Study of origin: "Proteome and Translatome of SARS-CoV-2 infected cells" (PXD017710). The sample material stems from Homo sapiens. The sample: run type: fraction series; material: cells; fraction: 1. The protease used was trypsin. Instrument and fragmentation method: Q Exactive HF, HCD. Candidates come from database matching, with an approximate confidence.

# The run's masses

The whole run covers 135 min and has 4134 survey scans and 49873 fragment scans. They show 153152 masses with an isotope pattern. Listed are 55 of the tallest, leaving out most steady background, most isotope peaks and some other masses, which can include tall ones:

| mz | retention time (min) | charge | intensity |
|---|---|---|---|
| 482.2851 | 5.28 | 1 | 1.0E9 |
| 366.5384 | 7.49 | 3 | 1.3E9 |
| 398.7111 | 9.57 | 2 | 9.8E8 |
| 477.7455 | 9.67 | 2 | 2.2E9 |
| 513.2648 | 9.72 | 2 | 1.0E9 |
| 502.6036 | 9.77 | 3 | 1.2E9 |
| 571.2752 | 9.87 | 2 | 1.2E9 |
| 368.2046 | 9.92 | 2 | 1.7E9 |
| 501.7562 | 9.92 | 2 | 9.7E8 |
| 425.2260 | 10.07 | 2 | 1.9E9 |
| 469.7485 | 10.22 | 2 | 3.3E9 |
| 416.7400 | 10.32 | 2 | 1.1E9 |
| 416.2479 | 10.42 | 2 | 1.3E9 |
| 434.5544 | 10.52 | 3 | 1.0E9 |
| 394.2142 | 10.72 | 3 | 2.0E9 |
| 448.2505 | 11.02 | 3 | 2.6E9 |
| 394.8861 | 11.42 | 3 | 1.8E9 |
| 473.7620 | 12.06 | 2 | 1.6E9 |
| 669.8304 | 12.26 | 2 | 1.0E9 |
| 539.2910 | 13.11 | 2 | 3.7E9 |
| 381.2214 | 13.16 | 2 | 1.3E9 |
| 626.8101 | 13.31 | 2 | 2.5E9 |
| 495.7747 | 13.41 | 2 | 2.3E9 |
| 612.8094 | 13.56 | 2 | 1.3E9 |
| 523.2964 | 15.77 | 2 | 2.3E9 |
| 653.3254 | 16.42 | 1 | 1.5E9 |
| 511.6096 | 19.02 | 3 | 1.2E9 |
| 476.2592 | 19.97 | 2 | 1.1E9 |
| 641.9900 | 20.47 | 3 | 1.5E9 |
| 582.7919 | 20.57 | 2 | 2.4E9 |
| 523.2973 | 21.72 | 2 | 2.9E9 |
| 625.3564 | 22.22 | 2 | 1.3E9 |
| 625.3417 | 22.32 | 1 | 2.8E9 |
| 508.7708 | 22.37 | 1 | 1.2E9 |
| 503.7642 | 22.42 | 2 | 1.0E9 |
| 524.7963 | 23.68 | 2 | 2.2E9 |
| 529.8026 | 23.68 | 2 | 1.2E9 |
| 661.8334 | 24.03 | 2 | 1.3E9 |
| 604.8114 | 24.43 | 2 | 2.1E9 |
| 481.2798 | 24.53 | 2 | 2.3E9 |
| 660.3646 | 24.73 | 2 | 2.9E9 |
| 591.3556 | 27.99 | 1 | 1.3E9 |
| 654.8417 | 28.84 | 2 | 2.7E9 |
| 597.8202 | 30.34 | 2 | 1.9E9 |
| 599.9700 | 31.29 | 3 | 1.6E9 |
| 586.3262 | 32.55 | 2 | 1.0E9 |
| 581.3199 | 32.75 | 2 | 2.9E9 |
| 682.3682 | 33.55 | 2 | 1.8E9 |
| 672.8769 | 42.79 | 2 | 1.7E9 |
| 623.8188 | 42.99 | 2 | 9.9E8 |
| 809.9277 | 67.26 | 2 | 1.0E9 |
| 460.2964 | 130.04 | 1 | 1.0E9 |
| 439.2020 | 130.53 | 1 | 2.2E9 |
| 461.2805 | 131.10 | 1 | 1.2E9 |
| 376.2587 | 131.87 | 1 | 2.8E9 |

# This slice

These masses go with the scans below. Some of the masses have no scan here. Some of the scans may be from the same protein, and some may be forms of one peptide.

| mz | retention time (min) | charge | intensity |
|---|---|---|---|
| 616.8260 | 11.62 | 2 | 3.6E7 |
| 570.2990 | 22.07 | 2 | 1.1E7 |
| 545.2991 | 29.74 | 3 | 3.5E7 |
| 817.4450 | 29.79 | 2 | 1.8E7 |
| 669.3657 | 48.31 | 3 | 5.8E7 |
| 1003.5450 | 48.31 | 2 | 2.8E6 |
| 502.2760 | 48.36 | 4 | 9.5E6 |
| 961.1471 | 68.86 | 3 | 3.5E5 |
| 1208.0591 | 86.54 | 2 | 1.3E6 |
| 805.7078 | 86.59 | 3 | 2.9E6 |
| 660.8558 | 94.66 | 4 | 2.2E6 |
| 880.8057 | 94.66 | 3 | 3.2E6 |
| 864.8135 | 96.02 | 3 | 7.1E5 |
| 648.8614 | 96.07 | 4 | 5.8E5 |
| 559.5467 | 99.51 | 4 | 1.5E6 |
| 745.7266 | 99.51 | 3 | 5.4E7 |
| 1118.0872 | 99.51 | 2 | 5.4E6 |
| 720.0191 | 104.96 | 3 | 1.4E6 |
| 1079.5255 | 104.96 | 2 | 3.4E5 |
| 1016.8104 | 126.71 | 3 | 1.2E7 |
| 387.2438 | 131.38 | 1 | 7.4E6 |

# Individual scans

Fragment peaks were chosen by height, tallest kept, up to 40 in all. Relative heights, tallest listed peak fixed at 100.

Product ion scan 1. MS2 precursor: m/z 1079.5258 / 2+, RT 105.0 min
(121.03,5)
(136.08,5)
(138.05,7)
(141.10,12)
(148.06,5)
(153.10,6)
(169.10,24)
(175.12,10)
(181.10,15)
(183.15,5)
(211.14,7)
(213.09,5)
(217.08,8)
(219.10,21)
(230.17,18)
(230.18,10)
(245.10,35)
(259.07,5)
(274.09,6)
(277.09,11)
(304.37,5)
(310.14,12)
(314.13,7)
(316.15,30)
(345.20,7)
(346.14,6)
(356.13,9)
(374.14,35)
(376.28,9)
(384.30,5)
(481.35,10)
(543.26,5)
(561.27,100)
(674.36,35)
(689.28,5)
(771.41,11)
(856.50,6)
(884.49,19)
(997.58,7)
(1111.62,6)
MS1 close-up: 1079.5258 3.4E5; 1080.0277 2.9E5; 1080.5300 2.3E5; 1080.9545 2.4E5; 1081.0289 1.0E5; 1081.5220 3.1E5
Fragment annotation: 148.06 y_1, 219.10 y_2, 316.15 y_3, 689.28 y_6, 345.20 b_1, 561.27 b_3, 674.36 b_4, 771.41 b_5, 884.49 b_6, 997.58 b_7, 1111.62 b_8, 543.26 b_3-18, 856.50 a_6, 141.10 internal PA-28, 169.10 internal PA, 183.15 internal IP-28, 211.14 internal IP, 217.08 internal TD, 245.10 internal PM(+15.99), 259.07 internal M(+15.99)E-18, 277.09 internal M(+15.99)E, 356.13 internal EPM(+15.99)-18, 374.14 internal EPM(+15.99), 230.17 intact tag
Assignment: (+229.16)-DTDIPLLNTQEPM(+15.99)EPAE (secure, 99%)
Protein: CUB domain-containing protein 1 (CDCP1, Q9H5V8)

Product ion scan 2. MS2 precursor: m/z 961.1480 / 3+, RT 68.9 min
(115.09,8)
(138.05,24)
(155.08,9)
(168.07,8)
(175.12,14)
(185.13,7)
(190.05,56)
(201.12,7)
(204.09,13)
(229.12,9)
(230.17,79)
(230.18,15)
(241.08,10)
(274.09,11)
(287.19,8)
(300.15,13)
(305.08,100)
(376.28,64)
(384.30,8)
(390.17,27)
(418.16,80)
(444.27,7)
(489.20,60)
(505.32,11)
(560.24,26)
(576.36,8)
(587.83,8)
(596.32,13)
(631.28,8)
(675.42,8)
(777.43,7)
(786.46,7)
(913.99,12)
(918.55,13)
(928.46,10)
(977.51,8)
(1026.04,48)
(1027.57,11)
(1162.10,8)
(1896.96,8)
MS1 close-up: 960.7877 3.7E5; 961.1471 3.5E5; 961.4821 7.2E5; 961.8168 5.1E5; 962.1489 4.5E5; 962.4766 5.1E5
Fragment annotation: 376.28 y_1, 505.32 y_2, 576.36 y_3, 675.42 y_4, 587.83 y_8^2, 777.43 y_11^2, 977.51 y_16^2, 1026.04 y_17^2, 190.05 b_1, 305.08 b_2, 418.16 b_3, 489.20 b_4, 560.24 b_5, 631.28 b_6, 786.46 y_5-18, 241.08 b_2-64, 390.17 a_3, 155.08 internal PG, 185.13 internal LA, 201.12 internal DL-28, 229.12 internal DL, 300.15 internal DLA, 230.17 intact tag
Assignment: (+42.01)-M(+15.99)DLAAAAEPGAGSQHLEVRDEVAEK(+229.16) (secure, 99%)
Protein: DNA replication licensing factor MCM6 (MCM6, Q14566)

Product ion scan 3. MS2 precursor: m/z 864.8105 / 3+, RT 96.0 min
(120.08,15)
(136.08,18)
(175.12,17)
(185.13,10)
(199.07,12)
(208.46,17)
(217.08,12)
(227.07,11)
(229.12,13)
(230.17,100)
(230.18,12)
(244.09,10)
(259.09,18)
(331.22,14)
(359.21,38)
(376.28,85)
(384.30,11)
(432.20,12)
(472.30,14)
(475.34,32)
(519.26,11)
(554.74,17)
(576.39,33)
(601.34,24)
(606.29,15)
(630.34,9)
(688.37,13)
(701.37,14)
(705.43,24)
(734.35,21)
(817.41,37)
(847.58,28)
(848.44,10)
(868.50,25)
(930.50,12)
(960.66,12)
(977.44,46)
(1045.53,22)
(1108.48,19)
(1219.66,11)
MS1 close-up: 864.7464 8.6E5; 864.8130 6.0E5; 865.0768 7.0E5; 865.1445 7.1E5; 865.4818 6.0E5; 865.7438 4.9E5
Fragment annotation: 376.28 y_1, 847.58 y_3, 960.66 y_4, 359.21 b_1, 472.30 b_2, 601.34 b_3, 688.37 b_4, 817.41 b_5, 930.50 b_6, 1045.53 b_7, 331.22 a_1, 230.17 intact tag
Assignment: (+229.16)-EIESEIDSEEELINK(+229.16)K(+229.16) (secure, 99%)
Protein: DNA replication licensing factor MCM6 (MCM6, Q14566)
Probably co-isolated: (+229.16)-DSSSQENMVEDC(+57.02)LYETVK(+229.16), 3+, precursor 864.75. Ions: 475.34 y_2, 519.26 b_3, 576.39 y_3, 606.29 b_4, 705.43 y_4, 734.35 b_5, 868.50 y_5, 977.44 b_7, 1108.48 b_8

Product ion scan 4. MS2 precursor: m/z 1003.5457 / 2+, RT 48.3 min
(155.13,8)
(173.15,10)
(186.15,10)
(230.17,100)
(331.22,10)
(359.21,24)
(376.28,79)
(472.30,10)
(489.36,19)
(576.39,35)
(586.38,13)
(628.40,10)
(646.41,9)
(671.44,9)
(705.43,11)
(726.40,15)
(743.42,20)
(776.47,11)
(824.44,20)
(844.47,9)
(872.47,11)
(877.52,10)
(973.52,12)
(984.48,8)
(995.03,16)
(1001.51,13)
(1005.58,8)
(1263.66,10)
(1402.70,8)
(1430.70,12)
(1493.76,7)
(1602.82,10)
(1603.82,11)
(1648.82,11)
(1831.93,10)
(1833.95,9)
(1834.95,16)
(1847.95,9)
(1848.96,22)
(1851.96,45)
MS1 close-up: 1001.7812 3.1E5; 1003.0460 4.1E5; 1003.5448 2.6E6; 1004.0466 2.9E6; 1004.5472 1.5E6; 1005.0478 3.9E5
Fragment annotation: 376.28 y_1, 489.36 y_2, 576.39 y_3, 705.43 y_4, 776.47 y_5, 877.52 y_6, 1005.58 y_7, 1263.66 y_9, 824.44 y_12^2, 359.21 b_1, 472.30 b_2, 628.40 b_3, 743.42 b_4, 872.47 b_5, 1001.51 b_6, 1430.70 b_10, 726.40 b_4-17, 984.48 b_6-17, 331.22 a_1, 844.47 a_5, 973.52 a_6, 1402.70 a_10, 995.03 prec-17^2, 230.17 intact tag
Assignment: (+229.16)-ELRDEEQTAESIK(+229.16) (secure, 99%)
Protein: DNA replication licensing factor MCM6 (MCM6, Q14566)

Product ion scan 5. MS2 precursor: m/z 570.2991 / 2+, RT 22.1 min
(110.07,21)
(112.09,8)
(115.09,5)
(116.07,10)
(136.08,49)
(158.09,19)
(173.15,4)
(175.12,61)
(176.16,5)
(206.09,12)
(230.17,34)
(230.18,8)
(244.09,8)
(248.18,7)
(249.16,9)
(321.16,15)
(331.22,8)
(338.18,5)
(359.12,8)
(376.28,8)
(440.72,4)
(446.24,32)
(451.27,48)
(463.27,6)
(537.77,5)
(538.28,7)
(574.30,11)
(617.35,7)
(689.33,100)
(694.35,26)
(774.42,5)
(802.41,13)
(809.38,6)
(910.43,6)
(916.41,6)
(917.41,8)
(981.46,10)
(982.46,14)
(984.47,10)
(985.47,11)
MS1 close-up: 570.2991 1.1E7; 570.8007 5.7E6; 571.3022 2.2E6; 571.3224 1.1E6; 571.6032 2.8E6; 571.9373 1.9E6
Fragment annotation: 175.12 y_1, 338.18 y_2, 451.27 y_3, 694.35 y_5, 809.38 y_6, 331.22 b_1, 446.24 b_2, 574.30 b_3, 689.33 b_4, 802.41 b_5, 158.09 y_1-17, 321.16 y_2-17, 774.42 a_5, 244.09 internal DQ, 359.12 internal DQD, 112.09 immonium R-17, 136.08 immonium Y, 230.17 intact tag
Assignment: (+229.16)-TDQDLYR (secure, 99%)
Protein: Isoform 2 of Receptor-type tyrosine-protein phosphatase kappa (PTPRK, Q15262-2) (or a close relative)

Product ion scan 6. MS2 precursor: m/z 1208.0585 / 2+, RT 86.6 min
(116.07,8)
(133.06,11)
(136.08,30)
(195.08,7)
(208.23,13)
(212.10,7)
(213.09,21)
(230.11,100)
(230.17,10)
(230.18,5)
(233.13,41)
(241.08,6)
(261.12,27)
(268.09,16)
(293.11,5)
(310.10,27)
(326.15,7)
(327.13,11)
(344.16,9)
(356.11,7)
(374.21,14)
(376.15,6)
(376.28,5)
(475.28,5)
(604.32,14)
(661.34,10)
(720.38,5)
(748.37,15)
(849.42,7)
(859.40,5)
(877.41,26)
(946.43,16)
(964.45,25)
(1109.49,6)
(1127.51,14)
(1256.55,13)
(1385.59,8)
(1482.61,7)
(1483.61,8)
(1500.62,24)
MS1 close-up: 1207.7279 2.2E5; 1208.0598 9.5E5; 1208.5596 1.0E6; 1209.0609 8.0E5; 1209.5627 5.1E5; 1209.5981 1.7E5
Fragment annotation: 133.06 y_1, 230.11 y_2, 344.16 y_3, 475.28 b_3, 604.32 b_4, 661.34 b_5, 748.37 b_6, 877.41 b_7, 964.45 b_8, 1127.51 b_9, 1256.55 b_10, 1385.59 b_11, 1500.62 b_12, 212.10 y_2-18, 213.09 y_2-17, 326.15 y_3-18, 327.13 y_3-17, 859.40 b_7-18, 946.43 b_8-18, 1109.49 b_9-18, 1482.61 b_12-18, 720.38 a_6, 849.42 a_7, 233.13 internal PY-28, 261.12 internal PY, 293.11 internal YE, 374.21 internal PYL, 376.15 internal DPY, 136.08 immonium Y, 230.17 intact tag, 1483.61 b_12-18 13C
Assignment: (+229.16)-GSTEGSESYEEDPYLVVNPN (secure, 99%)
Protein: DNA replication licensing factor MCM6 (MCM6, Q14566)

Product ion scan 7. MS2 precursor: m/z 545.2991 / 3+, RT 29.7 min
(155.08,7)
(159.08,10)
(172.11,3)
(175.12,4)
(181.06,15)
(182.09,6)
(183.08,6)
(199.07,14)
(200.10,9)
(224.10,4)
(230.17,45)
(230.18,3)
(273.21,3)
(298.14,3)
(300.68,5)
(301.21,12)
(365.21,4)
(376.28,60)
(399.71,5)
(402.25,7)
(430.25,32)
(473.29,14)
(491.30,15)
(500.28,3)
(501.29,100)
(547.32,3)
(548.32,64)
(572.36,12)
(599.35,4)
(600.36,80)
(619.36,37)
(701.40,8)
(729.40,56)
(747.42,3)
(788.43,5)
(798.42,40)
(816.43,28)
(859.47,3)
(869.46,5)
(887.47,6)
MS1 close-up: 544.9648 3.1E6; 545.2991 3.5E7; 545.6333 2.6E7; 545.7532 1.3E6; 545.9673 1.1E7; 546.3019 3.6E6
Fragment annotation: 376.28 y_1, 491.30 y_2, 548.32 y_3, 619.36 y_4, 747.42 y_5, 301.21 b_1, 430.25 b_2, 501.29 b_3, 600.36 b_4, 729.40 b_5, 816.43 b_6, 887.47 b_7, 365.21 y_5-18^2, 798.42 b_6-18, 869.46 b_7-18, 273.21 a_1, 402.25 a_2, 473.29 a_3, 572.36 a_4, 701.40 a_5, 788.43 a_6, 859.47 a_7, 159.08 internal SA, 172.11 internal AQ-28, 200.10 internal AQ, 230.17 intact tag
Assignment: (+229.16)-AEAVESAQAGDK(+229.16) (secure, 99%)
Protein: DNA replication licensing factor MCM6 (MCM6, Q14566)

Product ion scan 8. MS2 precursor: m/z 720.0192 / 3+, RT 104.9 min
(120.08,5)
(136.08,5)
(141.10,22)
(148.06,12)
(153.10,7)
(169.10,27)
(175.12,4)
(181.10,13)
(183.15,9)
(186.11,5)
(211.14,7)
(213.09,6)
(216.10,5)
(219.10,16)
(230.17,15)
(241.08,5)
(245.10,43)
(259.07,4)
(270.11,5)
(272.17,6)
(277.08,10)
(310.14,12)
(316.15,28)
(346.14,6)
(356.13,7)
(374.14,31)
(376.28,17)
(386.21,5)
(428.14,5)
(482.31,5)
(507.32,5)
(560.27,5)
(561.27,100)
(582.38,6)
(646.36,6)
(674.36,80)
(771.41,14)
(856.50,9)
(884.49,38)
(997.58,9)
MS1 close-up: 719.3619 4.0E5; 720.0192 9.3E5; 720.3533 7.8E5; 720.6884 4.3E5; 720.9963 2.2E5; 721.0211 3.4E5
Same neutral mass as scan 1, in a different charge state and at about the same time. The peaks in common include scan 1's b_3, b_4, b_5, b_6, b_7, y_1, y_2 and y_3.
Fragment annotation: 148.06 y_1, 219.10 y_2, 316.15 y_3, 561.27 b_3, 674.36 b_4, 771.41 b_5, 884.49 b_6, 997.58 b_7, 646.36 a_4, 856.50 a_6, 141.10 internal PA-28, 169.10 internal PA, 183.15 internal IP-28, 211.14 internal IP, 216.10 internal NT, 245.10 internal PM(+15.99), 259.07 internal M(+15.99)E-18, 277.08 internal M(+15.99)E, 356.13 internal EPM(+15.99)-18, 374.14 internal EPM(+15.99), 230.17 intact tag
Assignment: (+229.16)-DTDIPLLNTQEPM(+15.99)EPAE (secure, 99%)
Protein: CUB domain-containing protein 1 (CDCP1, Q9H5V8)

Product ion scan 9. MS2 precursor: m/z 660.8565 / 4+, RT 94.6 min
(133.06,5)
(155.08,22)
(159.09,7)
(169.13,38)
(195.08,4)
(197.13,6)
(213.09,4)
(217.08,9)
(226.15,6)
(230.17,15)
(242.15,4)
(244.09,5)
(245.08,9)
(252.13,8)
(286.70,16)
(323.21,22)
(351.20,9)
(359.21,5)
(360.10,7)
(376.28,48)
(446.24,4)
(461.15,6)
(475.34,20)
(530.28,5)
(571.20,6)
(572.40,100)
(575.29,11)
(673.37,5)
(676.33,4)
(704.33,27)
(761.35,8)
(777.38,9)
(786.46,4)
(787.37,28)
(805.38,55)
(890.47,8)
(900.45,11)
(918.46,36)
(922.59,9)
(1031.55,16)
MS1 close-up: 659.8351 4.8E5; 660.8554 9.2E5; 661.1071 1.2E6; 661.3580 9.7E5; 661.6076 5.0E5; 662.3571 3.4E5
Fragment annotation: 376.28 y_1, 475.34 y_2, 572.40 y_3, 286.70 y_3^2, 922.59 y_7, 359.21 b_1, 446.24 b_2, 575.29 b_3, 704.33 b_4, 805.38 b_5, 918.46 b_6, 1031.55 b_7, 787.37 b_5-18, 900.45 b_6-18, 676.33 a_4, 777.38 a_5, 890.47 a_6, 155.08 internal PG, 169.13 internal VP-28, 197.13 internal VP, 217.08 internal SE, 242.15 internal IQ, 245.08 internal DE, 252.13 internal PGP, 351.20 internal VPGP, 360.10 internal DED, 461.15 internal TDED, 230.17 intact tag
Assignment: (+229.16)-ESEETIIQTDEDVPGPVPVK(+229.16) (secure, 99%)
Protein: Isoform 2 of Receptor-type tyrosine-protein phosphatase kappa (PTPRK, Q15262-2) (or a close relative)

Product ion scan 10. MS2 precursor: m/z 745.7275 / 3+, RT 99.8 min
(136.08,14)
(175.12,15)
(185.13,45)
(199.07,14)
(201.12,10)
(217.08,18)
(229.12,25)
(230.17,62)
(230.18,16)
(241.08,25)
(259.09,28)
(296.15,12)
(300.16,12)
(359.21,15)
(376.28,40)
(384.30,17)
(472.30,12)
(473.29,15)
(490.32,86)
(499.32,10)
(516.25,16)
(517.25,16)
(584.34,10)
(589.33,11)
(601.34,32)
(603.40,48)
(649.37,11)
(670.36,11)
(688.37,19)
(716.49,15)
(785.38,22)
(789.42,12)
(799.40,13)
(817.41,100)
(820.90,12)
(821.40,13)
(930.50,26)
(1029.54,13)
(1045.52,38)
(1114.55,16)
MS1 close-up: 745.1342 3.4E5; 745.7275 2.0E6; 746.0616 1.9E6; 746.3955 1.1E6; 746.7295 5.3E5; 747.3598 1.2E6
Against scan 3, the neutral mass is about 357.25 Da lighter. The peaks in common include that scan's b_1, b_2, b_3, b_4, b_5, b_6, b_7 and y_1. Moved by the same mass: that scan's y_3 to 490.32 (y_2 here), y_4 to 603.40 (y_3 here).
Fragment annotation: 376.28 y_1, 490.32 y_2, 603.40 y_3, 716.49 y_4, 359.21 b_1, 472.30 b_2, 601.34 b_3, 688.37 b_4, 817.41 b_5, 930.50 b_6, 1045.52 b_7, 473.29 y_2-17, 670.36 b_4-18, 799.40 b_5-18, 1114.55 b_8-18, 789.42 a_5, 199.07 internal ES-18, 201.12 internal ID-28, 217.08 internal ES, 229.12 internal ID, 241.08 internal EE-18, 259.09 internal EE, 230.17 intact tag
Assignment: (+229.16)-EIESEIDSEEELINK(+229.16) (secure, 99%)
Protein: DNA replication licensing factor MCM6 (MCM6, Q14566)

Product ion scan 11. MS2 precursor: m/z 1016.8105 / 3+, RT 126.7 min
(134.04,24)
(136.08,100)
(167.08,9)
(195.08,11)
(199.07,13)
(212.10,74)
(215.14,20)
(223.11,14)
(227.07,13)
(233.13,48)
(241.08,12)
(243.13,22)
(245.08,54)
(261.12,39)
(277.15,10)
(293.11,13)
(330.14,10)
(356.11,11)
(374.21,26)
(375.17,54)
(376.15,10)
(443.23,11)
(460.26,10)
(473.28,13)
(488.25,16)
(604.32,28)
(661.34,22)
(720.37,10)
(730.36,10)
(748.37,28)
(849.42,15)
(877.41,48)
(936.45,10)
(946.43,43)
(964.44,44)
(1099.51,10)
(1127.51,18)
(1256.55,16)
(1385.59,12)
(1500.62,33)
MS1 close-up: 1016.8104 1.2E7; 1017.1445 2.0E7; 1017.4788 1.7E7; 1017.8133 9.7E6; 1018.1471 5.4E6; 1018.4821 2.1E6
Against scan 6, this peptide measures about 633.31 Da heavier. The peaks in common include that scan's b_5, b_6, b_7, b_8, b_9, b_10, b_11 and b_12.
Fragment annotation: 134.04 y_1, 604.32 b_4, 661.34 b_5, 748.37 b_6, 877.41 b_7, 964.44 b_8, 1127.51 b_9, 1256.55 b_10, 1385.59 b_11, 1500.62 b_12, 245.08 y_2-18, 730.36 b_6-18, 946.43 b_8-18, 720.37 a_6, 849.42 a_7, 936.45 a_8, 1099.51 a_9, 212.10 internal NP, 215.14 internal LE-28, 233.13 internal PY-28, 243.13 internal LE, 261.12 internal PY, 277.15 internal YL, 293.11 internal YE, 374.21 internal PYL, 375.17 internal PNY, 376.15 internal DPY, 473.28 internal PYLV, 488.25 internal PNYL, 136.08 immonium Y
Assignment: (+229.16)-GSTEGSESYEEDPYLVVNPNYLLED (probable, 90%)
Protein: DNA replication licensing factor MCM6 (MCM6, Q14566)

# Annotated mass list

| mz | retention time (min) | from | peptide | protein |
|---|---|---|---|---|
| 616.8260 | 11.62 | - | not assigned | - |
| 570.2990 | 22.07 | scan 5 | (+229.16)-TDQDLYR | PTPRK (or a close relative) |
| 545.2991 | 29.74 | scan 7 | (+229.16)-AEAVESAQAGDK(+229.16) | MCM6 |
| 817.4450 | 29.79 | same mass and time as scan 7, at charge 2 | (+229.16)-AEAVESAQAGDK(+229.16) | MCM6 |
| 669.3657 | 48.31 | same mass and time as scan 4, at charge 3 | (+229.16)-ELRDEEQTAESIK(+229.16) | MCM6 |
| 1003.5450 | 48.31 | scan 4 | (+229.16)-ELRDEEQTAESIK(+229.16) | MCM6 |
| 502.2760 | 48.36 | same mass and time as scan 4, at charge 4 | (+229.16)-ELRDEEQTAESIK(+229.16) | MCM6 |
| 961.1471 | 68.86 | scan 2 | (+42.01)-M(+15.99)DLAAAAEPGAGSQHLEVRDEVAEK(+229.16) | MCM6 |
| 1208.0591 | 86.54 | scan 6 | (+229.16)-GSTEGSESYEEDPYLVVNPN | MCM6 |
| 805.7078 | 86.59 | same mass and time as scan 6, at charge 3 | (+229.16)-GSTEGSESYEEDPYLVVNPN | MCM6 |
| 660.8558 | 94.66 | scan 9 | (+229.16)-ESEETIIQTDEDVPGPVPVK(+229.16) | PTPRK (or a close relative) |
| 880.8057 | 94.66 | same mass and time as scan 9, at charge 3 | (+229.16)-ESEETIIQTDEDVPGPVPVK(+229.16) | PTPRK (or a close relative) |
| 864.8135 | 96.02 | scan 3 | (+229.16)-EIESEIDSEEELINK(+229.16)K(+229.16) | MCM6 |
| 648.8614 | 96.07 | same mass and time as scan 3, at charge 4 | (+229.16)-EIESEIDSEEELINK(+229.16)K(+229.16) | MCM6 |
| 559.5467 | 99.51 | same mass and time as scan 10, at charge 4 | (+229.16)-EIESEIDSEEELINK(+229.16) | MCM6 |
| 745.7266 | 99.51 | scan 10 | (+229.16)-EIESEIDSEEELINK(+229.16) | MCM6 |
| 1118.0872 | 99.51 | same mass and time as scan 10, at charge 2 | (+229.16)-EIESEIDSEEELINK(+229.16) | MCM6 |
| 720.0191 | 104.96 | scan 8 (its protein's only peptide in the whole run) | (+229.16)-DTDIPLLNTQEPM(+15.99)EPAE | CDCP1 (rests on one peptide) |
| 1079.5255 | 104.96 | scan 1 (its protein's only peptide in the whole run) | (+229.16)-DTDIPLLNTQEPM(+15.99)EPAE | CDCP1 (rests on one peptide) |
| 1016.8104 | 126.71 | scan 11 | (+229.16)-GSTEGSESYEEDPYLVVNPNYLLED | MCM6 |
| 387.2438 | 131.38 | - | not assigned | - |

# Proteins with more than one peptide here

- Scans 2, 3, 4, 6, 7, 10 and 11: 7 peptides of DNA replication licensing factor MCM6 (MCM6, Q14566). These scans cover residues 1-25, 230-241, 314-326, 755-770 and 797-821 of its 821 residues.
- Scans 5 and 9: 2 peptides of Isoform 2 of Receptor-type tyrosine-protein phosphatase kappa (PTPRK, Q15262-2). These scans cover residues 263-269 and 477-496 of its 1440 residues. Each could also come from a close relative.